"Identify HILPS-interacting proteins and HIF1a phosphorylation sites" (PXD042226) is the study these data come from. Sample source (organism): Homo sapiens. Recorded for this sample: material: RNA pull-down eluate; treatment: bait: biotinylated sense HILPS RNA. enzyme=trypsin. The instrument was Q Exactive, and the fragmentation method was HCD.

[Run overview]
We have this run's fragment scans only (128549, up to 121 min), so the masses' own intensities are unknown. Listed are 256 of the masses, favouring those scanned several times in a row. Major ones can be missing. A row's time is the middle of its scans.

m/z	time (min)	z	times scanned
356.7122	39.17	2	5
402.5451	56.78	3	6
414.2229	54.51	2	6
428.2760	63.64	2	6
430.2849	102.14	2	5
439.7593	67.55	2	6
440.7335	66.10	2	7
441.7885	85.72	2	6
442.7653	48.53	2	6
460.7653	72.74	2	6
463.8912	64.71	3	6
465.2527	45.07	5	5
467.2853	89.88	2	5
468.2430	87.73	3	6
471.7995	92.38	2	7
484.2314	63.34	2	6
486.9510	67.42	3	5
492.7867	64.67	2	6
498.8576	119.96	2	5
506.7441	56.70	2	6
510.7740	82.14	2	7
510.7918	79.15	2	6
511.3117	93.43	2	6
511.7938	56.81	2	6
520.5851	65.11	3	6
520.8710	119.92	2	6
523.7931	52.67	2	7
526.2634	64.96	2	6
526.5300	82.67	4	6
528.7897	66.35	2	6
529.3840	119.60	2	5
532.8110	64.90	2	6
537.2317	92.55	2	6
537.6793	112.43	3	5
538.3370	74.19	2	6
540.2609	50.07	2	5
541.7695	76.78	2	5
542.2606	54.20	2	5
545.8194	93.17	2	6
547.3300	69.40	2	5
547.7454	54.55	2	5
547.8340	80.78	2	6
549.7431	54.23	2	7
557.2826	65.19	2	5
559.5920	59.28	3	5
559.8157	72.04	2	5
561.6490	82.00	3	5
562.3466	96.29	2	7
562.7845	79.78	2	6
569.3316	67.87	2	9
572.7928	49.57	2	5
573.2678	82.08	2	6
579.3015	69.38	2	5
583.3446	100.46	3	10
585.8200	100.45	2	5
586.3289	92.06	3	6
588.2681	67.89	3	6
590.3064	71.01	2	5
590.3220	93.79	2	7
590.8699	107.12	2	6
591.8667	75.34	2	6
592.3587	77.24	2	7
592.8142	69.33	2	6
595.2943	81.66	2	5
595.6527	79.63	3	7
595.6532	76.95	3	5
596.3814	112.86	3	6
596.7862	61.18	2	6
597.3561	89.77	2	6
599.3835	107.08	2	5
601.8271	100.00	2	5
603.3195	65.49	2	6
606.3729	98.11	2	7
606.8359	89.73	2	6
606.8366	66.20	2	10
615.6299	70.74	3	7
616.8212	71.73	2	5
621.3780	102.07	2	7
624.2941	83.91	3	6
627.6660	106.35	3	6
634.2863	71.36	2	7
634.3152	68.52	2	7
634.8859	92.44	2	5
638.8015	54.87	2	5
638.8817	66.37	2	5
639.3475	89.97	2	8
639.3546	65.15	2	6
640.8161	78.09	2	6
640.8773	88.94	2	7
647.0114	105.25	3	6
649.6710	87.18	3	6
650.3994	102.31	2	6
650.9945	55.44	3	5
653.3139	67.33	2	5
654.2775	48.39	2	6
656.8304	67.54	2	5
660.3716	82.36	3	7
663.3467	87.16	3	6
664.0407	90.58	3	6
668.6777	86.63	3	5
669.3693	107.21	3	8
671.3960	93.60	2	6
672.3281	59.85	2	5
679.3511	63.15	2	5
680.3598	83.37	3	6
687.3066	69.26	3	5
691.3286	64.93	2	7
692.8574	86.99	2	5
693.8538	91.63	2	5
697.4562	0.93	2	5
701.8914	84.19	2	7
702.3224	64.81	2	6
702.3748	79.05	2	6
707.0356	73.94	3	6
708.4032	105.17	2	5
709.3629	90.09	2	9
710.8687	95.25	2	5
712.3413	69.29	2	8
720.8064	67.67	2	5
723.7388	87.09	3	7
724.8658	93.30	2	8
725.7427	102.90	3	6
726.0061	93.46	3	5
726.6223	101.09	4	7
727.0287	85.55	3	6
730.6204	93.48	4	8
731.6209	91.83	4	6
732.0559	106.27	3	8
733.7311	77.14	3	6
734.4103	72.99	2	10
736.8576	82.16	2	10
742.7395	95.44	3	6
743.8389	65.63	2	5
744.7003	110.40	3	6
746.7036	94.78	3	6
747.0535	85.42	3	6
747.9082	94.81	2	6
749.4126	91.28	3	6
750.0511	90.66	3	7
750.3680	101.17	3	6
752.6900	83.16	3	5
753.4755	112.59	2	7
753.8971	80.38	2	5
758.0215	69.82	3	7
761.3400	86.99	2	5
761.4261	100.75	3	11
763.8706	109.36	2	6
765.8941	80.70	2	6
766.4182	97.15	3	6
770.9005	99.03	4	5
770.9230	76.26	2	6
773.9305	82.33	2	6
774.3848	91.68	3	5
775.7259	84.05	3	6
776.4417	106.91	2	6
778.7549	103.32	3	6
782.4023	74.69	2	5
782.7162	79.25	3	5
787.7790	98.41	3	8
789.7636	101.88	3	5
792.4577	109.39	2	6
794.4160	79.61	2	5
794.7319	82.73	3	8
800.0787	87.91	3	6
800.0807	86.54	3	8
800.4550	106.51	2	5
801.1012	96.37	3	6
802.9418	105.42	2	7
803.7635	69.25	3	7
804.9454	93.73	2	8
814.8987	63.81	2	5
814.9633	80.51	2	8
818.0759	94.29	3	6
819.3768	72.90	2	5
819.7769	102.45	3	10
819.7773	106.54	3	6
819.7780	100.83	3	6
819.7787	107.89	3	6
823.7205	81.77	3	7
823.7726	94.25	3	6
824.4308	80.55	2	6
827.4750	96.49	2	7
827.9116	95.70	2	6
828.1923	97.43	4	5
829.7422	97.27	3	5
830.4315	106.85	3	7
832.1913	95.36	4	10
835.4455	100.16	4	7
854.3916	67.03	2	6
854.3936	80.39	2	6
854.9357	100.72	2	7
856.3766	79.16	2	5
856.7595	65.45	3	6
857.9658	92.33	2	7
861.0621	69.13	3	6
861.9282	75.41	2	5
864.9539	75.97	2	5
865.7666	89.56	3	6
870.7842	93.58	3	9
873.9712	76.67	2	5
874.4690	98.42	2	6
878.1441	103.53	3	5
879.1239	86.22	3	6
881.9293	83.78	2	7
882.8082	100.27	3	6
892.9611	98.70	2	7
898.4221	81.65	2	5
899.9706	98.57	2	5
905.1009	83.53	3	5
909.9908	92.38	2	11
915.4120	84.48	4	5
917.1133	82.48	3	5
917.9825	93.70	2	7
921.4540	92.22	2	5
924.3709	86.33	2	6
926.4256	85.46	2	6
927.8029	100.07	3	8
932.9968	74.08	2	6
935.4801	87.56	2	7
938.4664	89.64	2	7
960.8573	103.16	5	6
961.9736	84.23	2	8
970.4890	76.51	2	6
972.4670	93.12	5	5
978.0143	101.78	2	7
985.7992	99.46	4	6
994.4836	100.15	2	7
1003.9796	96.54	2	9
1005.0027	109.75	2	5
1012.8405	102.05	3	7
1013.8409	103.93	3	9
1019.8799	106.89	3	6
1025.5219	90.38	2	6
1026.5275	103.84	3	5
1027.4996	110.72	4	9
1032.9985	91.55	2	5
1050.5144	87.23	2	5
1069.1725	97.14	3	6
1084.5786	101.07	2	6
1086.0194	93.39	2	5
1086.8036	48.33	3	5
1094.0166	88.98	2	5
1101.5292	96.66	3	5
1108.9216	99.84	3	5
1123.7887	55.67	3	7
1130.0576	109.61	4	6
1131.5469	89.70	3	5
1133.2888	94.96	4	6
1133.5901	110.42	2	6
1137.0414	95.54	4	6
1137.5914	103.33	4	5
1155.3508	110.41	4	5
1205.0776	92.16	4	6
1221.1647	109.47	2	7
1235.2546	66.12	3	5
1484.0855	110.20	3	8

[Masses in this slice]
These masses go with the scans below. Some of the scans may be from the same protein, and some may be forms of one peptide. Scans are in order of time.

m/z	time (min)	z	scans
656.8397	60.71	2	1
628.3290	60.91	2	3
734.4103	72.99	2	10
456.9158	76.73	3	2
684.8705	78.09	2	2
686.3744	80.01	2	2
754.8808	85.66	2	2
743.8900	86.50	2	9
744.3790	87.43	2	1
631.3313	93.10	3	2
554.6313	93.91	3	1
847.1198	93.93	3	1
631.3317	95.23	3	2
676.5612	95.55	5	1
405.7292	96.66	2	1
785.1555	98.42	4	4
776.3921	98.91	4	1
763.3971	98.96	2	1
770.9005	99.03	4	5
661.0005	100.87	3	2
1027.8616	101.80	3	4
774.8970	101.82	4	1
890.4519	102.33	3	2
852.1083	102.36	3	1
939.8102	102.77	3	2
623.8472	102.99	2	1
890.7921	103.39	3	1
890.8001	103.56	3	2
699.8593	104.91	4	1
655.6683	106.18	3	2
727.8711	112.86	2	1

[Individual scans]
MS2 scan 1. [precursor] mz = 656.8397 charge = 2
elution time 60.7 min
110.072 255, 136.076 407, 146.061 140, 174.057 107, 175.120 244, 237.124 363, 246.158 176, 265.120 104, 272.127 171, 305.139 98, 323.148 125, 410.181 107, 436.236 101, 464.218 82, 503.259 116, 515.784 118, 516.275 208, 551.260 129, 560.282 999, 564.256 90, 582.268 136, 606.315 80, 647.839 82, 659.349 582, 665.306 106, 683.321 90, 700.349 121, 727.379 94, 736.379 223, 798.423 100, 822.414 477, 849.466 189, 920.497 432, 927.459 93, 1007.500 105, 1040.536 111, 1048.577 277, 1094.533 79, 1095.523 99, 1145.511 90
Annotated peaks: 175.120 [y1 +R] | 436.236 [y3 +FN] | 551.260 [y4 +D] | 736.379 [y5 +K[Carbamidomethyl]] | 849.466 [y6 +I] | 920.497 [y7 +A] | 1048.577 [y8 +Q] | 606.315 [y9 2+ +Y] | 265.120 [b2 +TY] | 464.218 [b4 +QA] | 515.784 [y8-H2O 2+] | 516.275 [y8-NH3 2+] | 560.282 [b5-NH3] | 1007.500 [b8-NH3] | 237.124 [a2] | 647.839 [precursor-H2O 2+] | 136.076 [imm Y]
Candidate peptides:
  TYQAIK[Carbamidomethyl]DFNR 75%
From: Acetyl-CoA carboxylase 1 (ACACA, Q13085), if the peptide is right

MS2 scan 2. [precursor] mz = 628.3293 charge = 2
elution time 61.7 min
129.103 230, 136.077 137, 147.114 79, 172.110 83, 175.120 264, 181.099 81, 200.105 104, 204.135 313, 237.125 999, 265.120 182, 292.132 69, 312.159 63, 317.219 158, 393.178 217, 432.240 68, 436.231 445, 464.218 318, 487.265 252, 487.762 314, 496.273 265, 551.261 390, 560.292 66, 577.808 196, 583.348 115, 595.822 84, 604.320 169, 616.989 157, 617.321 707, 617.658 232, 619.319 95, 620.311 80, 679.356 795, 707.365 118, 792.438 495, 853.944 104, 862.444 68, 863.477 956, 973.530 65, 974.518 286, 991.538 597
Annotated peaks: 175.120 [y1 +R] | 436.231 [y3 +FN] | 551.261 [y4 +D] | 679.356 [y5 +K] | 792.438 [y6 +I] | 863.477 [y7 +A] | 432.240 [y7 2+] | 991.538 [y8 +Q] | 496.273 [y8 2+] | 577.808 [y9 2+ +Y] | 265.120 [b2 +TY] | 393.178 [b3 +Q] | 464.218 [b4 +A] | 973.530 [y8-H2O] | 974.518 [y8-NH3] | 487.265 [y8-H2O 2+] | 487.762 [y8-NH3 2+] | 237.125 [a2] | 619.319 [precursor-H2O 2+] | 172.110 [internal QA-CO] | 200.105 [internal QA] | 292.132 [internal YQ] | 136.077 [imm Y]
Candidate peptides:
  TYQAIKDFNR 99%
From: Acetyl-CoA carboxylase 1 (ACACA, Q13085)

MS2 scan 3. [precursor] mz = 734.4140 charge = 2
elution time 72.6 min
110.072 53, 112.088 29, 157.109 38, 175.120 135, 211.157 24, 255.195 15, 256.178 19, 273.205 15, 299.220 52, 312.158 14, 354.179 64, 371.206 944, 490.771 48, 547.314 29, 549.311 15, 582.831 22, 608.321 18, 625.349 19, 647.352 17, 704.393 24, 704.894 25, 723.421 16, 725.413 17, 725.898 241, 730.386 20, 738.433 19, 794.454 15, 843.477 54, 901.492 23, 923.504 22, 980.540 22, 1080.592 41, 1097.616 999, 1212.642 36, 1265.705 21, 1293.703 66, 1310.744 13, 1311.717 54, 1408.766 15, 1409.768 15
Annotated peaks: 175.120 [y1 +R] | 625.349 [y5] | 738.433 [y6 +I] | 901.492 [y7 +Y] | 1097.616 [y9 +PV] | 549.311 [y9 2+] | 1212.642 [y10 +D] | 1311.717 [y11 +V] | 256.178 [b2 +RV] | 371.206 [b3 +D] | 730.386 [b6 +PVY] | 843.477 [b7 +I] | 980.540 [b8 +H] | 490.771 [b8 2+] | 547.314 [b9 2+ +L] | 582.831 [b10 2+ +A] | 1293.703 [b11 +E] | 647.352 [b11 2+] | 157.109 [y1-H2O] | 608.321 [y5-NH3] | 1080.592 [y9-NH3] | 354.179 [b3-NH3] | 1265.705 [a11] | 725.413 [precursor-H2O 2+] | 725.898 [precursor-NH3 2+] | 312.158 [internal VDP] | 723.421 [internal PVYIHL] | 110.072 [imm H] | 112.088 [imm R-NH3]
Candidate peptides:
  RVDPVYIHLAER 99%
From: Acetyl-CoA carboxylase 1 (ACACA, Q13085)

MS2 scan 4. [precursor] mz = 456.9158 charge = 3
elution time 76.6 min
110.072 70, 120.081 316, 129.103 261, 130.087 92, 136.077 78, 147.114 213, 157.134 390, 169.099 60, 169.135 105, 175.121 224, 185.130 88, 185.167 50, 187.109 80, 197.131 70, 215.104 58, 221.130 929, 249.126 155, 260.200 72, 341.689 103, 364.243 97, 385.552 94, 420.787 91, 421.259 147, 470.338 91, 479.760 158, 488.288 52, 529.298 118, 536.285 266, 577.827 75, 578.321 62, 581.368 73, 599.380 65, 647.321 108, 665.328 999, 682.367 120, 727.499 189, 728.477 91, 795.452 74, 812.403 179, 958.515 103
Annotated peaks: 175.121 [y1 +R] | 488.288 [y4 +LAE] | 682.367 [y5 +H[Carbamidomethyl]] | 341.689 [y5 2+] | 795.452 [y6 +I] | 958.515 [y7 +Y] | 479.760 [y7 2+] | 529.298 [y8 2+ +V] | 577.827 [y9 2+ +P] | 385.552 [y9 3+] | 215.104 [b2 +VD] | 187.109 [a2] | 421.259 [internal IH[Carbamidomethyl]L] | 110.072 [imm H] | 136.077 [imm Y]
Candidate peptides:
  VDPVYIH[Carbamidomethyl]LAER 75%
From: Acetyl-CoA carboxylase 1 (ACACA, Q13085), if the peptide is right

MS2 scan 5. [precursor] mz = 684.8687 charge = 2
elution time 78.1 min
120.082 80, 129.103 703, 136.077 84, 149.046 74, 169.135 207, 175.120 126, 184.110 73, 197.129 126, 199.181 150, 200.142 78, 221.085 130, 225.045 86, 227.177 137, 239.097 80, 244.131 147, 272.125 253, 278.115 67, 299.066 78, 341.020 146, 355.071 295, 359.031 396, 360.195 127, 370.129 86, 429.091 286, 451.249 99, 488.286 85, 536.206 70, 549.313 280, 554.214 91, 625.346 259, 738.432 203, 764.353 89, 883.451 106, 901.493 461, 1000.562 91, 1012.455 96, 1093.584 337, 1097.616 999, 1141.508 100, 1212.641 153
Compared with scan 3, this peptide measures about 99.09 Da lighter. Shared peaks include scan 3's y1, y5, y6, y7, y9, y9 2+ and y10.
Annotated peaks: 175.120 [y1 +R] | 488.286 [y4 +LAE] | 625.346 [y5 +H] | 738.432 [y6 +I] | 901.493 [y7 +Y] | 451.249 [y7 2+] | 1000.562 [y8 +V] | 1097.616 [y9 +P] | 549.313 [y9 2+] | 1212.641 [y10 +D] | 272.125 [b2 +[Carbamidomethyl]-VD] | 129.103 [a1] | 244.131 [a2] | 169.135 [internal PV-CO] | 197.129 [internal PV] | 360.195 [internal PVY] | 136.077 [imm Y]
Candidate peptides:
  [Carbamidomethyl]-VDPVYIHLAER 75%
  VD[Carbamidomethyl]PVYIHLAER 5%
Same sequence; the site is what is uncertain.
From: Acetyl-CoA carboxylase 1 (ACACA, Q13085)

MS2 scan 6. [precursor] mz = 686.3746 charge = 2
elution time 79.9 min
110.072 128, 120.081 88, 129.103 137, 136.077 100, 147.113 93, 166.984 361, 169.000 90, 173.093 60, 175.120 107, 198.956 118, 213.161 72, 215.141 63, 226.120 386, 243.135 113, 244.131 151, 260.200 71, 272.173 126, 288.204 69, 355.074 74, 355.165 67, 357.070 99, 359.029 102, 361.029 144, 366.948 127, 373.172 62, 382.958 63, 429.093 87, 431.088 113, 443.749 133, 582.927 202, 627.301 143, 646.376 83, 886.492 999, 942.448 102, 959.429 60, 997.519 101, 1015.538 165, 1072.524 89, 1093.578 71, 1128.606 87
Annotated peaks: 147.113 [y1 +K] | 260.200 [y2 +I] | 646.376 [y6] | 886.492 [y8 +PE[Methyl]] | 443.749 [y8 2+] | 1015.538 [y9 +E] | 1128.606 [y10 +L] | 244.131 [b3 +GSV] | 129.103 [y1-H2O] | 997.519 [y9-H2O] | 226.120 [b3-H2O] | 213.161 [internal VL] | 215.141 [internal LE-CO] | 243.135 [internal LE] | 627.301 [internal PE[Methyl]GTVE]
Candidate peptides:
  GSVLEPE[Methyl]GTVEIK 80%
  GSVLEPEGTVE[Methyl]IK 5%
Same sequence; the site is what is uncertain.
From: Acetyl-CoA carboxylase 1 (ACACA, Q13085)

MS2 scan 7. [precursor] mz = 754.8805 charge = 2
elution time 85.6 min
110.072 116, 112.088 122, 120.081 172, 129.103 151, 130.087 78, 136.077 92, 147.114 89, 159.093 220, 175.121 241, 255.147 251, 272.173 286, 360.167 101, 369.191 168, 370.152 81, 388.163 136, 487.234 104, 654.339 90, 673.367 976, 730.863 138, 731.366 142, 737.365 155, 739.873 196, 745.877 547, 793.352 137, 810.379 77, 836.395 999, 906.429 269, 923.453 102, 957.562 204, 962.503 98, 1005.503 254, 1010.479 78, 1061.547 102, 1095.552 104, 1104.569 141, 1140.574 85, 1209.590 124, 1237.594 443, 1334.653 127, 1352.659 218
Annotated peaks: 175.121 [y1 +R] | 272.173 [y2 +P] | 673.367 [y6] | 810.379 [y7 +D[Cation:Na]] | 923.453 [y8 +I] | 654.339 [y11 2+ +WVV] | 388.163 [b4] | 487.234 [b5 +V] | 836.395 [b8 +VID[Cation:Na]] | 1237.594 [b12] | 1334.653 [b13 +P] | 255.147 [y2-NH3] | 369.191 [y3-NH3] | 793.352 [y7-NH3] | 906.429 [y8-NH3] | 1005.503 [y9-NH3] | 1104.569 [y10-NH3] | 370.152 [b4-H2O] | 360.167 [a4] | 1209.590 [a12] | 745.877 [precursor-H2O 2+] | 112.088 [imm R-NH3] | 159.093 [imm W]
Candidate peptides:
  GGSWVVIDSSINPR with a sodium ion in place of a proton (+21.982 Da) (unlocalised) 90%
From: Acetyl-CoA carboxylase 1 (ACACA, Q13085)

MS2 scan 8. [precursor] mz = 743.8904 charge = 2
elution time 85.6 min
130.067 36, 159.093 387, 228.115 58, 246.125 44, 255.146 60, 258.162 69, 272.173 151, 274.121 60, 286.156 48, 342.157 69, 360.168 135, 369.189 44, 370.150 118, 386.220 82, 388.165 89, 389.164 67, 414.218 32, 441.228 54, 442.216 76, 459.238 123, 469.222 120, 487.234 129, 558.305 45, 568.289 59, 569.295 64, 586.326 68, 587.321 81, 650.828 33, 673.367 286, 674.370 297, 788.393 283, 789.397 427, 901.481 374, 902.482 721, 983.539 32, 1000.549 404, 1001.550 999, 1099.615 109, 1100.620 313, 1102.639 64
Compared with scan 7, this peptide measures about 21.98 Da lighter. Shared peaks include that scan's b4, b5, y2 and y6. Moved by the same mass: that scan's y7 to 788.393, y8 to 901.481.
Annotated peaks: 272.173 [y2 +PR] | 386.220 [y3 +N] | 673.367 [y6 +SSI] | 788.393 [y7 +D] | 901.481 [y8 +I] | 1000.549 [y9 +V] | 1099.615 [y10 +V] | 388.165 [b4] | 487.234 [b5 +V] | 255.146 [y2-NH3] | 369.189 [y3-NH3] | 370.150 [b4-H2O] | 469.222 [b5-H2O] | 568.289 [b6-H2O] | 360.168 [a4] | 459.238 [a5] | 246.125 [internal SW-CO] | 258.162 [internal WV-CO] | 274.121 [internal SW] | 286.156 [internal WV] | 159.093 [imm W]
Candidate peptides:
  GGSWVVIDSSINPR 99%
From: Acetyl-CoA carboxylase 1 (ACACA, Q13085)

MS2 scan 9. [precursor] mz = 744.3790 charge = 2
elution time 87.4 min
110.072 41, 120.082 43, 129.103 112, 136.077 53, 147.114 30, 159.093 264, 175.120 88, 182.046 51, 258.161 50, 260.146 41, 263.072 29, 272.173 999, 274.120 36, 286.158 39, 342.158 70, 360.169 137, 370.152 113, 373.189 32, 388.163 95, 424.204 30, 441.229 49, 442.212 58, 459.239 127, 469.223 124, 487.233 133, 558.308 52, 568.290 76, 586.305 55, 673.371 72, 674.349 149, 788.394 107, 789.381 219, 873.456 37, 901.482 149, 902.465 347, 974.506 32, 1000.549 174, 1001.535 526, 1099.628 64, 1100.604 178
Compared with scan 8, the neutral mass is about 0.98 Da heavier. Recurring here: that scan's b4, b5 and y2. Moved by the same mass: that scan's y6 to 674.349, y7 to 789.381, y8 to 902.465, y9 to 1001.535, y10 to 1100.604.
Annotated peaks: 175.120 [y1 +R] | 272.173 [y2 +P] | 674.349 [y6] | 789.381 [y7 +D] | 902.465 [y8 +I] | 1001.535 [y9 +V] | 1100.604 [y10 +V] | 388.163 [b4] | 487.233 [b5 +V] | 586.305 [b6 +V] | 370.152 [b4-H2O] | 469.223 [b5-H2O] | 568.290 [b6-H2O] | 360.169 [a4] | 459.239 [a5] | 558.308 [a6] | 258.161 [internal WV-CO] | 274.120 [internal SW] | 286.158 [internal WV] | 373.189 [internal SWV] | 159.093 [imm W]
Candidate peptides:
  GGSWVVIDSSIN[Deamidated]PR 98%
From: Acetyl-CoA carboxylase 1 (ACACA, Q13085)

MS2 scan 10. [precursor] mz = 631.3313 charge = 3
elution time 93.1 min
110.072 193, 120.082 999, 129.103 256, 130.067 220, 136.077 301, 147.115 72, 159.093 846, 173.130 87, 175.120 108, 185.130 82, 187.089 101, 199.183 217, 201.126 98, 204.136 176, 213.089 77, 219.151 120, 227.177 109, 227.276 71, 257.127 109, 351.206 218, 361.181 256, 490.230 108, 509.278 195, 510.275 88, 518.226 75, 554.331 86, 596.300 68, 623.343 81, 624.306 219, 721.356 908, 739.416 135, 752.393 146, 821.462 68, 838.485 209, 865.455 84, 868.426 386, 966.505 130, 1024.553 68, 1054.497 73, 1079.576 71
Annotated peaks: no assignments
Candidate peptides: none found

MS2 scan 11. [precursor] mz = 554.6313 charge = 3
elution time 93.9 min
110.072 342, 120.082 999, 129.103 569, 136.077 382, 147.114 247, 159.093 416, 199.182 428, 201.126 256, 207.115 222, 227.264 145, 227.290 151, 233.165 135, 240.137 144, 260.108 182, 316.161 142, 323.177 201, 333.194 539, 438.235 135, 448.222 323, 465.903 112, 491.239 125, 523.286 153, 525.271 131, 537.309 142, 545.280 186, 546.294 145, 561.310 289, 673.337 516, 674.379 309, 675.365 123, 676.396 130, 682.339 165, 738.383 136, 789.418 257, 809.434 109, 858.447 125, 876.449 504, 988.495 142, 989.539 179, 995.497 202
Annotated peaks: 147.114 [y1 +K] | 333.194 [y2 +W] | 448.222 [y3 +D] | 561.310 [y4 +L] | 789.418 [y6 +DI] | 876.449 [y7 +S] | 989.539 [y8 +I] | 260.108 [b2 +MQ] | 673.337 [b6] | 988.495 [b9 +ISD] | 129.103 [y1-H2O] | 858.447 [y7-H2O] | 201.126 [internal IS] | 159.093 [imm W]
Candidate peptides:
  MQEKGVISDILDWK 90%
From: Acetyl-CoA carboxylase 1 (ACACA, Q13085)

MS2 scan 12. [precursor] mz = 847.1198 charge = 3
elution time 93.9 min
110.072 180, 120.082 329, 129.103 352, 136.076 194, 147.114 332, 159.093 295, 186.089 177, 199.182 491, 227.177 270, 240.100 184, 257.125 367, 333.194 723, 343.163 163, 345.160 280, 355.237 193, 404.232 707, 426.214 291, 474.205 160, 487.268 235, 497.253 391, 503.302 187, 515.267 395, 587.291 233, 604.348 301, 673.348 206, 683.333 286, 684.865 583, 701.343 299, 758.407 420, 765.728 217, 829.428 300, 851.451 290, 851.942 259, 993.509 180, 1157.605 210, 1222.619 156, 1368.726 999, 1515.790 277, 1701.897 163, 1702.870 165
Annotated peaks: 147.114 [y1 +K] | 1368.726 [y12] | 684.865 [y12 2+] | 1515.790 [y13 +F] | 758.407 [y13 2+] | 1701.897 [y14 +W] | 851.451 [y14 2+] | 993.509 [y17 2+ +GQV] | 227.177 [b2 +II] | 355.237 [b3 +Q] | 129.103 [y1-H2O] | 199.182 [a2] | 186.089 [internal GQ] | 257.125 [internal QQ] | 120.082 [imm F] | 136.076 [imm Y] | 159.093 [imm W]
Candidate peptides:
  IIQQAGQVWFPDSAFKTYQAIK 90%
From: Acetyl-CoA carboxylase 1 (ACACA, Q13085)

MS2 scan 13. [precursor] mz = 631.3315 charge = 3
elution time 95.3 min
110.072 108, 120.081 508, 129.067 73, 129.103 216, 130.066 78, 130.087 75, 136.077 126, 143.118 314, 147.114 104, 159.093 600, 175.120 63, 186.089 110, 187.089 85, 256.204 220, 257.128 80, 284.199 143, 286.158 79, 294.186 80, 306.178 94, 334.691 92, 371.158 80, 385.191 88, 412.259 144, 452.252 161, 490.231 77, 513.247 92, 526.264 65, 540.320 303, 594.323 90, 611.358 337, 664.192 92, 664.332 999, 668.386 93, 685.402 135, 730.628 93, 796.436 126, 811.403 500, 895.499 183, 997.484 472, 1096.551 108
Annotated peaks: 147.114 [y1 +K] | 294.186 [y2 +F] | 452.252 [y4 +SA] | 664.332 [y6 +PD] | 811.403 [y7 +F] | 997.484 [y8 +W] | 1096.551 [y9 +V] | 284.199 [b2 +[Carbamidomethyl]-II] | 412.259 [b3 +Q] | 540.320 [b4 +Q] | 611.358 [b5 +A] | 796.436 [b7 +GQ] | 895.499 [b8 +V] | 129.103 [y1-H2O] | 130.087 [y1-NH3] | 594.323 [b5-NH3] | 143.118 [a1] | 256.204 [a2] | 129.067 [internal AG] | 186.089 [internal GQ] | 257.128 [internal QQ] | 286.158 [internal VW] | 371.158 [internal PDSA] | 120.081 [imm F] | 159.093 [imm W]
Candidate peptides:
  [Carbamidomethyl]-IIQQAGQVWFPDSAFK 70%
From: Acetyl-CoA carboxylase 1 (ACACA, Q13085), if the peptide is right

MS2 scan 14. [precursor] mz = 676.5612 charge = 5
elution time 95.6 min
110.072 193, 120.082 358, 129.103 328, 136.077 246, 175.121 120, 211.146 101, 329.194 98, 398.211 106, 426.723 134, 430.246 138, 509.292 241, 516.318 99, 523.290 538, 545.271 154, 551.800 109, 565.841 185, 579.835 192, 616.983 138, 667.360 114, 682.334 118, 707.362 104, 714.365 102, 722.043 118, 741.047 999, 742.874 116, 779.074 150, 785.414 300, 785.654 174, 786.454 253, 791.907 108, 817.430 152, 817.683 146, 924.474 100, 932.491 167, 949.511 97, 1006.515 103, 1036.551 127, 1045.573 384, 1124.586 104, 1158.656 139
Annotated peaks: 175.121 [y1 +R] | 329.194 [y3 +PG] | 430.246 [y4 +T] | 545.271 [y5 +D] | 682.334 [y6 +H] | 398.211 [y7 2+ +L] | 791.907 [y14 2+] | 924.474 [y16 2+ +HQ] | 741.047 [y19 3+ +PIY] | 785.414 [b6] | 932.491 [b7 +F] | 1045.573 [b8 +L] | 523.290 [b8 2+] | 1158.656 [b9 +I] | 579.835 [b9 2+] | 211.146 [internal IP] | 110.072 [imm H] | 120.082 [imm F] | 136.077 [imm Y]
Candidate peptides:
  LKEREEFLIPIYHQVAVQFAD[Carbamidomethyl]LHDTPGR 20%
  LKEREEFLIPIYH[Carbamidomethyl]QVAVQFADLHDTPGR 15%
Same sequence; the site is what is uncertain.
From: Acetyl-CoA carboxylase 1 (ACACA, Q13085), if the peptide is right

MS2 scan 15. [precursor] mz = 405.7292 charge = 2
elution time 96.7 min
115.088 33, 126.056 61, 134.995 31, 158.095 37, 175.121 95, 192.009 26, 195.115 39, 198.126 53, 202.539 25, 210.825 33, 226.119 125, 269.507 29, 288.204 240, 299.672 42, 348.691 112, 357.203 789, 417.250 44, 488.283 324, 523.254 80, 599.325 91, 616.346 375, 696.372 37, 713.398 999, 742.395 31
Annotated peaks: 175.121 [y1 +R] | 288.204 [y2 +L] | 417.250 [y3 +E] | 488.283 [y4 +A] | 616.346 [y5 +Q] | 713.398 [y6 +P] | 357.203 [y6 2+] | 195.115 [b2 +PP] | 523.254 [b5 +QAE] | 158.095 [y1-NH3] | 599.325 [y5-NH3] | 299.672 [y5-H2O 2+] | 696.372 [y6-NH3] | 348.691 [y6-NH3 2+] | 198.126 [internal PQ-CO] | 226.119 [internal PQ]
Candidate peptides:
  PPQAELR 99%
From: Acetyl-CoA carboxylase 1 (ACACA, Q13085)

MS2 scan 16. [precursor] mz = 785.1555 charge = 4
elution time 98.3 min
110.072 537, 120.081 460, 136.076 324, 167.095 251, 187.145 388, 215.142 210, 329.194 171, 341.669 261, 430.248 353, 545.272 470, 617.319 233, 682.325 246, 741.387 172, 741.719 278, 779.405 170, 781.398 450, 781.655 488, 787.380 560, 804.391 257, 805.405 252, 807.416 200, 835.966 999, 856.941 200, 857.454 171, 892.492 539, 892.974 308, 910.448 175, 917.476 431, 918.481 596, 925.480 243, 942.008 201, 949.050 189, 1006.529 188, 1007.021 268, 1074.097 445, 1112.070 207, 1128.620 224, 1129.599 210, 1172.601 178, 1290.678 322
Annotated peaks: 329.194 [y3 +PGR] | 430.248 [y4 +T] | 545.272 [y5 +D] | 682.325 [y6 +H] | 341.669 [y6 2+] | 910.448 [y8 +DL] | 804.391 [b6] | 917.476 [b7 +I] | 1290.678 [b10 +PIY] | 110.072 [imm H] | 120.081 [imm F] | 136.076 [imm Y]
Candidate peptides:
  EREEFLIPIYH[Carbamidomethyl]QVAVQFADLHDTPGR 35%
From: Acetyl-CoA carboxylase 1 (ACACA, Q13085), if the peptide is right

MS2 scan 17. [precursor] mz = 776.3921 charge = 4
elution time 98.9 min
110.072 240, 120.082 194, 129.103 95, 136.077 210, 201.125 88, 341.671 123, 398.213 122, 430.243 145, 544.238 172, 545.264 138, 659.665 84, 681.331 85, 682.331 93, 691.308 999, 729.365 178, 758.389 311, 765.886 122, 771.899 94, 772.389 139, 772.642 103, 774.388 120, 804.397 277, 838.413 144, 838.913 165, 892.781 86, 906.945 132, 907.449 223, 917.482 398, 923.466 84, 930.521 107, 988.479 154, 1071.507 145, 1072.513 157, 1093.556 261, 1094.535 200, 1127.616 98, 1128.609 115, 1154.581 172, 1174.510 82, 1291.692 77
Annotated peaks: 430.243 [y4] | 545.264 [y5 +D] | 682.331 [y6 +H] | 341.671 [y6 2+] | 398.213 [y7 2+ +L] | 774.388 [y14 2+] | 838.413 [y15 2+ +Q] | 906.945 [y16 2+ +H] | 988.479 [y17 2+ +Y] | 1093.556 [y19 2+ +PI] | 729.365 [y19 3+] | 544.238 [b4] | 691.308 [b5 +F] | 804.397 [b6 +L] | 917.482 [b7 +I] | 1127.616 [b9 +PI] | 1154.581 [b19 2+] | 771.899 [precursor-H2O 4+] | 110.072 [imm H] | 120.082 [imm F] | 136.077 [imm Y] | 838.913 [y15 2+ isotope] | 907.449 [y16 2+ isotope] | 1128.609 [b9 isotope]
Candidate peptides:
  EREEFLIPIYHQVAVQFADLHDTPGR + a sodium ion in place of a proton (+21.982 Da) (site open) 40%
From: Acetyl-CoA carboxylase 1 (ACACA, Q13085), if the peptide is right

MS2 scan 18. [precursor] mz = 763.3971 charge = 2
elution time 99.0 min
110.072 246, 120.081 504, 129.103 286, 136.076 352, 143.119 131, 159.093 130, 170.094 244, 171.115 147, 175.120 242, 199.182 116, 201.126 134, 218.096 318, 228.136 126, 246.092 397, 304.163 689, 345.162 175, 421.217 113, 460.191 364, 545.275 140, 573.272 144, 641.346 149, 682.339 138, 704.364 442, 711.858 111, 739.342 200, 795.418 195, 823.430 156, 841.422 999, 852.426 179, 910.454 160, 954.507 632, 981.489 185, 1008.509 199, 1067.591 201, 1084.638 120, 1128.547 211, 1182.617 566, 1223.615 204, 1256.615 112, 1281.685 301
Annotated peaks: 175.120 [y1 +R] | 545.275 [y5] | 682.339 [y6 +H] | 795.418 [y7 +L] | 910.454 [y8 +D] | 981.489 [y9 +A] | 1128.547 [y10 +F] | 1256.615 [y11 +Q] | 171.115 [b2 +VA] | 143.119 [a2] | 110.072 [imm H] | 120.081 [imm F]
Candidate peptides:
  VAVQFADLHDTPGR 99%
From: Acetyl-CoA carboxylase 1 (ACACA, Q13085)

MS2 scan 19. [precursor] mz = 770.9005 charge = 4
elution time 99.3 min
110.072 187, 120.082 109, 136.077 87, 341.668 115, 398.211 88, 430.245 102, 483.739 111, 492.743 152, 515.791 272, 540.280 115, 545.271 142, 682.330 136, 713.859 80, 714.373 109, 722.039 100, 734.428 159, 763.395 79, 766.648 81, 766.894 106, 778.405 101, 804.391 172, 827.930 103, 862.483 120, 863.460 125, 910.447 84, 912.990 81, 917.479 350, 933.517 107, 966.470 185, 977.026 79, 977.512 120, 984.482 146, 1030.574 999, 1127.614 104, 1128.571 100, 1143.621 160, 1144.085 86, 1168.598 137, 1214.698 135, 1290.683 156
Relative to scan 18, the neutral mass is about 1554.79 Da heavier. The peaks in common include that scan's y5, y6 and y8.
Annotated peaks: 430.245 [y4] | 545.271 [y5 +D] | 682.330 [y6 +H] | 341.668 [y6 2+] | 398.211 [y7 2+ +L] | 910.447 [y8 +D] | 713.859 [y13 2+] | 763.395 [y14 2+ +V] | 722.039 [y19 3+] | 804.391 [b6] | 917.479 [b7 +I] | 1127.614 [b9 +PI] | 1290.683 [b10 +Y] | 714.373 [b11 2+ +H] | 778.405 [b12 2+ +Q] | 827.930 [b13 2+ +V] | 863.460 [b14 2+ +A] | 912.990 [b15 2+ +V] | 977.026 [b16 2+ +Q] | 766.648 [precursor-NH3 4+] | 110.072 [imm H] | 120.082 [imm F] | 136.077 [imm Y] | 766.894 [precursor-NH3 4+ isotope]
Candidate peptides:
  EREEFLIPIYHQVAVQFADLHDTPGR 99%
From: Acetyl-CoA carboxylase 1 (ACACA, Q13085)

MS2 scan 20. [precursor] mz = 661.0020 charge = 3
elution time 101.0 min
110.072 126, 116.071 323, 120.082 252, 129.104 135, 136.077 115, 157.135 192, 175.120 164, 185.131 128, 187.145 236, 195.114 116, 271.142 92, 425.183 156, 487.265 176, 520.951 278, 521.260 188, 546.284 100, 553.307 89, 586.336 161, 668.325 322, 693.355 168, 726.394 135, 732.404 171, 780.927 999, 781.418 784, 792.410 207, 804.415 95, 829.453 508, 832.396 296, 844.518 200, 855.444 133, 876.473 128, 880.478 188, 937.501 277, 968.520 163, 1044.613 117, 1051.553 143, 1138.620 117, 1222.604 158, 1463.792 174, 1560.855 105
Annotated peaks: 175.120 [y1 +R] | 546.284 [y4 +ANW] | 693.355 [y5 +F] | 792.410 [y6 +V] | 832.396 [b7] | 120.082 [imm F]
Candidate peptides:
  DFNREGLPLM[Oxidation]VFANWR 90%
From: Acetyl-CoA carboxylase 1 (ACACA, Q13085)

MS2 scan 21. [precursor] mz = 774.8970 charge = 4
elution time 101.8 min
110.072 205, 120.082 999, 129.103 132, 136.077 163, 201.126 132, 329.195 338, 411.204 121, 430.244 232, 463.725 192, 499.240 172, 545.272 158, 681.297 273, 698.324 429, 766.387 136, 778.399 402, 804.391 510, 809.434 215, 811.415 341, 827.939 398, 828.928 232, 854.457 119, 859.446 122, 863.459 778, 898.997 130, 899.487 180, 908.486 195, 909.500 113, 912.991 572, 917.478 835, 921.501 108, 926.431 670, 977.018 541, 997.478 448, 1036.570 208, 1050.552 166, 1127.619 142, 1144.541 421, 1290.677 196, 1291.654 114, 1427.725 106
Relative to scan 19, the neutral mass is about 15.99 Da heavier. The peaks in common include that scan's b10, b12 2+, b13 2+, b14 2+, b15 2+, b16 2+, y4 and y5. Moved by the same mass: that scan's y6 to 698.324, y8 to 926.431.
Annotated peaks: 329.195 [y3 +PGR] | 430.244 [y4 +T] | 545.272 [y5 +D] | 698.324 [y6 +H[Oxidation]] | 811.415 [y7 +L] | 926.431 [y8 +D] | 463.725 [y8 2+] | 997.478 [y9 +A] | 499.240 [y9 2+] | 1144.541 [y10 +F] | 804.391 [b6] | 917.478 [b7 +I] | 1127.619 [b9 +PI] | 1290.677 [b10 +Y] | 1427.725 [b11 +H] | 778.399 [b12 2+ +Q] | 827.939 [b13 2+ +V] | 863.459 [b14 2+ +A] | 912.991 [b15 2+ +V] | 977.018 [b16 2+ +Q] | 1050.552 [b17 2+ +F] | 681.297 [y6-NH3] | 854.457 [b14-H2O 2+] | 110.072 [imm H] | 120.082 [imm F] | 136.077 [imm Y]
Candidate peptides:
  EREEFLIPIYHQVAVQFADLH[Oxidation]DTPGR 90%
From: Acetyl-CoA carboxylase 1 (ACACA, Q13085)

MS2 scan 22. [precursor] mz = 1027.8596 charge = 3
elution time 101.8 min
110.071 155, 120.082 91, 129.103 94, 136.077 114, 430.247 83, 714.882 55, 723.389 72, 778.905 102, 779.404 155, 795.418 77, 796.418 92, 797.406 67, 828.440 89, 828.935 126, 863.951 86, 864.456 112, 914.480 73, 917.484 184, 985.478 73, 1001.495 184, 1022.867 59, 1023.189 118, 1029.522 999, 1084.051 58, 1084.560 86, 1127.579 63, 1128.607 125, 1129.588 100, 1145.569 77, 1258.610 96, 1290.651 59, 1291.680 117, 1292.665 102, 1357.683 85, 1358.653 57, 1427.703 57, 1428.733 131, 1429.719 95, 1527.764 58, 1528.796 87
Annotated peaks: no assignments
Candidate peptides: none found

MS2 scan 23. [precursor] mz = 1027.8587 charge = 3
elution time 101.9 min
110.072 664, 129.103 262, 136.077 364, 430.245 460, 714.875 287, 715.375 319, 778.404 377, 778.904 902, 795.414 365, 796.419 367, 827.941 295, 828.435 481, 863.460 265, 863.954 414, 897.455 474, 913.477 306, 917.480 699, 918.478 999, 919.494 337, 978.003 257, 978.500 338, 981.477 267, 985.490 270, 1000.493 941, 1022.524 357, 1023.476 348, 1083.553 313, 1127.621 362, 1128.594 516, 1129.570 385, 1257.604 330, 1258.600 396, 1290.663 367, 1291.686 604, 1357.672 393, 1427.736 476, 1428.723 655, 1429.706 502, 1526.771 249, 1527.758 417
Relative to scan 19, this peptide measures about 0.98 Da heavier. Shared peaks include scan 19's b7, b9, b10, b12 2+, b13 2+, b14 2+ and y4.
Annotated peaks: 430.245 [y4] | 795.414 [y7 +LHD] | 981.477 [y9 +AD] | 1257.604 [y11 +Q[Deamidated]F] | 1526.771 [y14 +VAV] | 917.480 [b7] | 1127.621 [b9 +PI] | 1290.663 [b10 +Y] | 1427.736 [b11 +H] | 778.404 [b12 2+ +Q] | 827.941 [b13 2+ +V] | 863.460 [b14 2+ +A] | 110.072 [imm H] | 136.077 [imm Y] | 796.419 [y7 isotope] | 1258.600 [y11 isotope]
Candidate peptides:
  EREEFLIPIYHQVAVQ[Deamidated]FADLHDTPGR 80%
From: Acetyl-CoA carboxylase 1 (ACACA, Q13085), if the peptide is right

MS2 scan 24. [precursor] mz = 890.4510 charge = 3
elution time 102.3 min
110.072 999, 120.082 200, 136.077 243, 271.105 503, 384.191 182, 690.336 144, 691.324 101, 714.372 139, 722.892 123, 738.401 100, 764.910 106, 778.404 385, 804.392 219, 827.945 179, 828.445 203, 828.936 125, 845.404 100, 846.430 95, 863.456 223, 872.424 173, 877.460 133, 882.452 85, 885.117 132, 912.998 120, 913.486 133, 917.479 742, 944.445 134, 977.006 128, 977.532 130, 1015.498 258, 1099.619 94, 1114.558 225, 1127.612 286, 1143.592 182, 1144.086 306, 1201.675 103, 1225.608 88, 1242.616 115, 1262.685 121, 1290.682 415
Compared with scan 19, the neutral mass is about 411.24 Da lighter. Shared peaks include scan 19's b9, b10, b11 2+, b12 2+, b13 2+, b14 2+, b15 2+ and b16 2+.
Annotated peaks: 271.105 [y2 +HD] | 384.191 [y3 +L] | 944.445 [y8] | 1015.498 [y9 +A] | 1114.558 [y10 +V] | 1242.616 [y11 +Q] | 690.336 [y12 2+ +H] | 804.392 [b6] | 917.479 [b7 +I] | 1127.612 [b9 +PI] | 1290.682 [b10 +Y] | 714.372 [b11 2+ +H] | 778.404 [b12 2+ +Q] | 827.945 [b13 2+ +V] | 863.456 [b14 2+ +A] | 912.998 [b15 2+ +V] | 977.006 [b16 2+ +Q] | 1143.592 [b19 2+ +FAD] | 1225.608 [y11-NH3] | 1099.619 [a9] | 1262.685 [a10] | 738.401 [internal PIYHQV] | 110.072 [imm H] | 120.082 [imm F] | 136.077 [imm Y] | 828.445 [b13 2+ isotope] | 1144.086 [b19 2+ isotope]
Candidate peptides:
  EREEFLIPIYHQVAVQFADLHD 99%
From: Acetyl-CoA carboxylase 1 (ACACA, Q13085)

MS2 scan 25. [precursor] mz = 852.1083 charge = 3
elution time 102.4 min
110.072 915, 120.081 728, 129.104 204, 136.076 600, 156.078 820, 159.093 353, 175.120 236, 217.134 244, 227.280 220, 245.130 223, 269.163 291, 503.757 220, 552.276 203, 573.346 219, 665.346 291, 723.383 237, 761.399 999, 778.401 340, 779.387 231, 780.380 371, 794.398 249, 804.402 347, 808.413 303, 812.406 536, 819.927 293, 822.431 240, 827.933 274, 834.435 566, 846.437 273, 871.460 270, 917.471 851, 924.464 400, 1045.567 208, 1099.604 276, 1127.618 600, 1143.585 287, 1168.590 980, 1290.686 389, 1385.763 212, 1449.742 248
Against scan 24, this peptide measures about 115.03 Da lighter. The peaks in common include scan 24's b6, b7, b9, b10, b12 2+, b13 2+ and b19 2+. Shifted by that mass: scan 24's y2 to 156.078 (y1 here), y3 to 269.163 (y2 here).
Annotated peaks: 156.078 [y1 +H] | 269.163 [y2 +L] | 804.402 [b6] | 917.471 [b7 +I] | 1127.618 [b9 +PI] | 1290.686 [b10 +Y] | 778.401 [b12 2+ +HQ] | 827.933 [b13 2+ +V] | 1143.585 [b19 2+] | 812.406 [y7-NH3] | 846.437 [precursor-NH3 3+] | 110.072 [imm H] | 120.081 [imm F] | 136.076 [imm Y]
Candidate peptides:
  EREEFLIPIYHQVAVQFADLH 80%
From: Acetyl-CoA carboxylase 1 (ACACA, Q13085), if the peptide is right

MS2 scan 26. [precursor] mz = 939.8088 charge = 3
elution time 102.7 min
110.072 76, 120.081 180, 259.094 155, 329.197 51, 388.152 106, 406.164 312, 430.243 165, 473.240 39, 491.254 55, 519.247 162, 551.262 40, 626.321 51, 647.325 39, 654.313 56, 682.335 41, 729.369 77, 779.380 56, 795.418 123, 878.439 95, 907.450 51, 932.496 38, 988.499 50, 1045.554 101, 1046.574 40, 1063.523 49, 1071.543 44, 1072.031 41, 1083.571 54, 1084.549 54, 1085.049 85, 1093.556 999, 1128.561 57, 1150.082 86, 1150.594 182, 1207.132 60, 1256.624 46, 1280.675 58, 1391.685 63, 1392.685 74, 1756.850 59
Annotated peaks: no assignments
Candidate peptides: unidentified

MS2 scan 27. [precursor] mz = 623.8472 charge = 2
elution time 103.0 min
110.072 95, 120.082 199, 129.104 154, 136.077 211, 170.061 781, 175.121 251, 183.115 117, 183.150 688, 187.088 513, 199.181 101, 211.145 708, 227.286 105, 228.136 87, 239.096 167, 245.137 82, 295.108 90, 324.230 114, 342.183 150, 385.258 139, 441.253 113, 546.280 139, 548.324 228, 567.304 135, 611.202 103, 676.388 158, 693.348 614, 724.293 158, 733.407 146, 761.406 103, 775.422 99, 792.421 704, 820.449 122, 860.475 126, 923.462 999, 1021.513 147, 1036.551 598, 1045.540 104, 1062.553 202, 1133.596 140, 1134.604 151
Compared with scan 20, this peptide measures about 734.30 Da lighter. Recurring here: that scan's y1, y4, y5 and y6.
Annotated peaks: 175.121 [y1 +R] | 546.280 [y4 +ANW] | 693.348 [y5 +F] | 792.421 [y6 +V] | 923.462 [y7 +M] | 1036.551 [y8 +L] | 1133.596 [y9 +P] | 567.304 [y9 2+] | 211.145 [b2 +LP] | 324.230 [b3 +L] | 183.150 [a2] | 441.253 [internal PLMV] | 120.082 [imm F] | 1134.604 [y9 isotope]
Candidate peptides:
  LPLMVFANWR 99%
From: Acetyl-CoA carboxylase 1 (ACACA, Q13085)

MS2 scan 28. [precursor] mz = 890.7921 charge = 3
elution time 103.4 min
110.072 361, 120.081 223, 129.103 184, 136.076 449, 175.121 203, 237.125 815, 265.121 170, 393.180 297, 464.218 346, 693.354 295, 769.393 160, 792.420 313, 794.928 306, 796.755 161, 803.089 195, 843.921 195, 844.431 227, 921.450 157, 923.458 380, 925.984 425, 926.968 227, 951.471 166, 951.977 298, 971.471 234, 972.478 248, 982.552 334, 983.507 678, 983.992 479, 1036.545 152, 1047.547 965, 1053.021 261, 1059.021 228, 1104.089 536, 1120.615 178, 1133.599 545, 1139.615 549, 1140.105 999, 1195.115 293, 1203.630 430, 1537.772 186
Compared with scan 2, the neutral mass is about 1414.71 Da heavier. Recurring here: scan 2's b2, b3, b4 and y1. Moved by the same mass, divided by the ion's charge: that scan's y7 2+ to 1139.615 (y19 2+ here), y8 2+ to 1203.630 (y20 2+ here).
Annotated peaks: 175.121 [y1 +R] | 693.354 [y5] | 792.420 [y6 +V] | 923.458 [y7 +M] | 1036.545 [y8 +L] | 1133.599 [y9 +P] | 794.928 [y13 2+] | 925.984 [y15 2+ +FN[Deamidated]] | 983.507 [y16 2+ +D] | 1047.547 [y17 2+ +K] | 1104.089 [y18 2+ +I] | 1139.615 [y19 2+ +A] | 1203.630 [y20 2+ +Q] | 265.121 [b2 +TY] | 393.180 [b3 +Q] | 464.218 [b4 +A] | 1537.772 [b13] | 769.393 [b13 2+] | 843.921 [y14-NH3 2+] | 1195.115 [y20-NH3 2+] | 237.125 [a2] | 120.081 [imm F] | 136.076 [imm Y]
Candidate peptides:
  TYQAIKDFN[Deamidated]REGLPLMVFANWR 98%
From: Acetyl-CoA carboxylase 1 (ACACA, Q13085)

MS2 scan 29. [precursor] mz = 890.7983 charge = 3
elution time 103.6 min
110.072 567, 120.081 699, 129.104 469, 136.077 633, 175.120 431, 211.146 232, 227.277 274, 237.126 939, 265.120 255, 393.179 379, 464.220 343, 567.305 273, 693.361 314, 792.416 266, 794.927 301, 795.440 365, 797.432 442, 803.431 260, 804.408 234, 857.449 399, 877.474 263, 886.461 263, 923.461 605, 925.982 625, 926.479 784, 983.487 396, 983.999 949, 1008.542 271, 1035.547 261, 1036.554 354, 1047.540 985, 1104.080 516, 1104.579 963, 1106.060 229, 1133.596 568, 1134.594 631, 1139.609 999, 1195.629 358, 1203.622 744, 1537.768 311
The same precursor as scan 28 and at about the same time. The peaks in common include that scan's y9, y13 2+, y15 2+, y16 2+, y17 2+, y18 2+, y19 2+ and y20 2+.
Annotated peaks: 175.120 [y1 +R] | 693.361 [y5] | 792.416 [y6 +V] | 923.461 [y7 +M] | 1036.554 [y8 +L] | 1133.596 [y9 +P] | 567.305 [y9 2+] | 794.927 [y13 2+] | 925.982 [y15 2+ +FN[Deamidated]] | 983.487 [y16 2+ +D] | 1047.540 [y17 2+ +K] | 1104.080 [y18 2+ +I] | 1139.609 [y19 2+ +A] | 1203.622 [y20 2+ +Q] | 265.120 [b2 +TY] | 393.179 [b3 +Q] | 464.220 [b4 +A] | 1537.768 [b13] | 237.126 [a2] | 211.146 [internal LP] | 120.081 [imm F] | 136.077 [imm Y] | 926.479 [y15 2+ isotope] | 1104.579 [y18 2+ isotope] | 1134.594 [y9 isotope]
Candidate peptides:
  TYQAIKDFN[Deamidated]REGLPLMVFANWR 98%
From: Acetyl-CoA carboxylase 1 (ACACA, Q13085)

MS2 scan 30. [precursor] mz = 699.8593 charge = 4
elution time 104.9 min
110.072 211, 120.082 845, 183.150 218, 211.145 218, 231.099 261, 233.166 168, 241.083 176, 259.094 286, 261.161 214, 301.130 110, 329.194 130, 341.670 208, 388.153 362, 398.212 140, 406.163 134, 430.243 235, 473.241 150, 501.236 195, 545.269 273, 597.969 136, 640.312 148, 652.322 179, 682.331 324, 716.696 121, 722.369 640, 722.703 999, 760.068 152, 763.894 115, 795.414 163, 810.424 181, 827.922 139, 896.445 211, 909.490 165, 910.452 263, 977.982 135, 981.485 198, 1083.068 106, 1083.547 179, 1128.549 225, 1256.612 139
Annotated peaks: 329.194 [y3 +PGR] | 430.243 [y4 +T] | 545.269 [y5 +D] | 682.331 [y6 +H] | 341.670 [y6 2+] | 795.414 [y7 +L] | 398.212 [y7 2+] | 910.452 [y8 +D] | 981.485 [y9 +A] | 1128.549 [y10 +F] | 1256.612 [y11 +Q] | 827.922 [y15 2+] | 896.445 [y16 2+ +H] | 597.969 [y16 3+] | 977.982 [y17 2+ +Y] | 652.322 [y17 3+] | 722.369 [y19 3+ +PI] | 760.068 [y20 3+ +I] | 259.094 [b2 +EE] | 406.163 [b3 +F] | 241.083 [b2-H2O] | 388.153 [b3-H2O] | 501.236 [b4-H2O] | 231.099 [a2] | 183.150 [internal IP-CO] | 211.145 [internal IP] | 233.166 [internal FL-CO] | 261.161 [internal FL] | 301.130 [internal YH] | 640.312 [internal PIYHQ[Deamidated]] | 110.072 [imm H] | 120.082 [imm F] | 722.703 [y19 3+ isotope]
Candidate peptides:
  EEFLIPIYHQ[Deamidated]VAVQFADLHDTPGR 40%
  EEFLIPIYHQVAVQ[Deamidated]FADLHDTPGR 40%
Same sequence; the site is what is uncertain.
From: Acetyl-CoA carboxylase 1 (ACACA, Q13085), if the peptide is right

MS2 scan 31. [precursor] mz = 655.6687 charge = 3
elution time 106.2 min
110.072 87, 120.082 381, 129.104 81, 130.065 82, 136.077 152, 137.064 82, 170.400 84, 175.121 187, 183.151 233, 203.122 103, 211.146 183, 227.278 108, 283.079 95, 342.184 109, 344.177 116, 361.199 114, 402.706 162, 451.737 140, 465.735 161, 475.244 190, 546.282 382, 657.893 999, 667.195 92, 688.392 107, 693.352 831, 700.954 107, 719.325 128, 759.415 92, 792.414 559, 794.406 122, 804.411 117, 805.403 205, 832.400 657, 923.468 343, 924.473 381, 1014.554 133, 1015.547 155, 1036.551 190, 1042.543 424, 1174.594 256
Against scan 20, the neutral mass is about 16.00 Da lighter. The peaks in common include scan 20's b7, y1, y4, y5 and y6.
Annotated peaks: 175.121 [y1 +R] | 361.199 [y2 +W] | 475.244 [y3 +N] | 546.282 [y4 +A] | 693.352 [y5 +F] | 792.414 [y6 +V] | 923.468 [y7 +M] | 1036.551 [y8 +L] | 719.325 [b6] | 832.400 [b7 +L] | 1042.543 [b9 +PL] | 344.177 [y2-NH3] | 794.406 [b14-NH3 2+] | 804.411 [a7] | 183.151 [internal LP-CO] | 211.146 [internal LP] | 342.184 [internal PLM] | 120.082 [imm F] | 924.473 [y7 isotope]
Candidate peptides:
  DFNREGLPLMVFANWR 99%
From: Acetyl-CoA carboxylase 1 (ACACA, Q13085)

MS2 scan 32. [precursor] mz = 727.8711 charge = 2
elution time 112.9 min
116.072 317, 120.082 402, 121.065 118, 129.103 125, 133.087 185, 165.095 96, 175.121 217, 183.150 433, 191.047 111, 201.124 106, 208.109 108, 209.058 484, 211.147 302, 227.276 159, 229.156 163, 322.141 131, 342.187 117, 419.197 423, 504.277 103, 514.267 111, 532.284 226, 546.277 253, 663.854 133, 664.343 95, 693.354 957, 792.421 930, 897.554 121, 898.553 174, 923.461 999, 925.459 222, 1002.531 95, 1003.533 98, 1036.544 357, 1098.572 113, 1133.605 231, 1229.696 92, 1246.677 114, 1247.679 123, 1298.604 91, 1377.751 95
Against scan 27, the neutral mass is about 208.05 Da heavier. Recurring here: scan 27's y1, y4, y5, y6, y7, y8 and y9. Moved by the same mass: that scan's b2 to 419.197 (b4 here), b3 to 532.284 (b5 here).
Annotated peaks: 175.121 [y1 +R] | 546.277 [y4 +ANW] | 693.354 [y5 +F] | 792.421 [y6 +V] | 923.461 [y7 +M] | 1036.544 [y8 +L] | 1133.605 [y9 +P] | 1246.677 [y10 +L] | 209.058 [b2 +E[Cation:Na]G] | 322.141 [b3 +L] | 419.197 [b4 +P] | 532.284 [b5 +L] | 191.047 [b2-H2O] | 514.267 [b5-H2O] | 183.150 [internal LP-CO] | 211.147 [internal LP] | 342.187 [internal PLM] | 120.082 [imm F] | 1247.679 [y10 isotope]
Candidate peptides:
  EGLPLMVFANWR and a sodium ion in place of a proton (+21.982 Da), position not fixed by the fragments 90%
From: Acetyl-CoA carboxylase 1 (ACACA, Q13085)

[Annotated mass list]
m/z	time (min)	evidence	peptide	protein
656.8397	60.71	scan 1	TYQAIK[Carbamidomethyl]DFNR (uncertain)	ACACA, if the peptide is right
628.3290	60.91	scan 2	TYQAIKDFNR	ACACA
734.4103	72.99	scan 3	RVDPVYIHLAER	ACACA
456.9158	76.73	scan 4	VDPVYIH[Carbamidomethyl]LAER (uncertain)	ACACA, if the peptide is right
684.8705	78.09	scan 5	[Carbamidomethyl]-VDPVYIHLAER (site uncertain)	ACACA
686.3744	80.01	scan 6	GSVLEPE[Methyl]GTVEIK (site uncertain)	ACACA
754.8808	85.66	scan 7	GGSWVVIDSSINPR with a sodium ion in place of a proton (+21.982 Da); the site is not settled	ACACA
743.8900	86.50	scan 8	GGSWVVIDSSINPR	ACACA
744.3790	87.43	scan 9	GGSWVVIDSSIN[Deamidated]PR	ACACA
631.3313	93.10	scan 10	no label	-
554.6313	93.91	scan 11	MQEKGVISDILDWK	ACACA
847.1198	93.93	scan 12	IIQQAGQVWFPDSAFKTYQAIK	ACACA
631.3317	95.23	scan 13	[Carbamidomethyl]-IIQQAGQVWFPDSAFK (uncertain)	ACACA, if the peptide is right
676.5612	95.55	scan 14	LKEREEFLIPIYHQVAVQFAD[Carbamidomethyl]LHDTPGR (only a guess)	ACACA, if the peptide is right
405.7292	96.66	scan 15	PPQAELR	ACACA
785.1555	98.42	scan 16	EREEFLIPIYH[Carbamidomethyl]QVAVQFADLHDTPGR (only a guess)	ACACA, if the peptide is right
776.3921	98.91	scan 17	EREEFLIPIYHQVAVQFADLHDTPGR and a sodium ion in place of a proton (+21.982 Da), position not fixed by the fragments (only a guess)	ACACA, if the peptide is right
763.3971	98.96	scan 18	VAVQFADLHDTPGR	ACACA
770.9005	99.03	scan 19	EREEFLIPIYHQVAVQFADLHDTPGR	ACACA
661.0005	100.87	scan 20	DFNREGLPLM[Oxidation]VFANWR	ACACA
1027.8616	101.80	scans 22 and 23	EREEFLIPIYHQVAVQ[Deamidated]FADLHDTPGR (uncertain)	ACACA, if the peptide is right
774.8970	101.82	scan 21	EREEFLIPIYHQVAVQFADLH[Oxidation]DTPGR	ACACA
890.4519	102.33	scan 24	EREEFLIPIYHQVAVQFADLHD	ACACA
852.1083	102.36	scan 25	EREEFLIPIYHQVAVQFADLH (uncertain)	ACACA, if the peptide is right
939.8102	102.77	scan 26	no label	-
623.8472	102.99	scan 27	LPLMVFANWR	ACACA
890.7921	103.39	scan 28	TYQAIKDFN[Deamidated]REGLPLMVFANWR	ACACA
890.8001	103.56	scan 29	TYQAIKDFN[Deamidated]REGLPLMVFANWR	ACACA
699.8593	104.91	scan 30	EEFLIPIYHQ[Deamidated]VAVQFADLHDTPGR (only a guess)	ACACA, if the peptide is right
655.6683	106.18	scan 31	DFNREGLPLMVFANWR	ACACA
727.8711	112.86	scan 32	EGLPLMVFANWR, carrying a sodium ion in place of a proton (+21.982 Da) at an undetermined site	ACACA

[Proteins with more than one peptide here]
- Scans 2, 3, 5, 6, 7, 8, 9, 11, 12, 15, 18, 19, 20, 21, 24, 27, 28, 29, 31 and 32: 15 peptides of Acetyl-CoA carboxylase 1 (ACACA, Q13085). These scans cover residues 2010-2047, 2083-2103, 2115-2127, 2139-2150 and 2170-2209 of its 2346 residues. Scans 1, 4, 13, 14, 16, 17, 23, 25 and 30 may belong here too.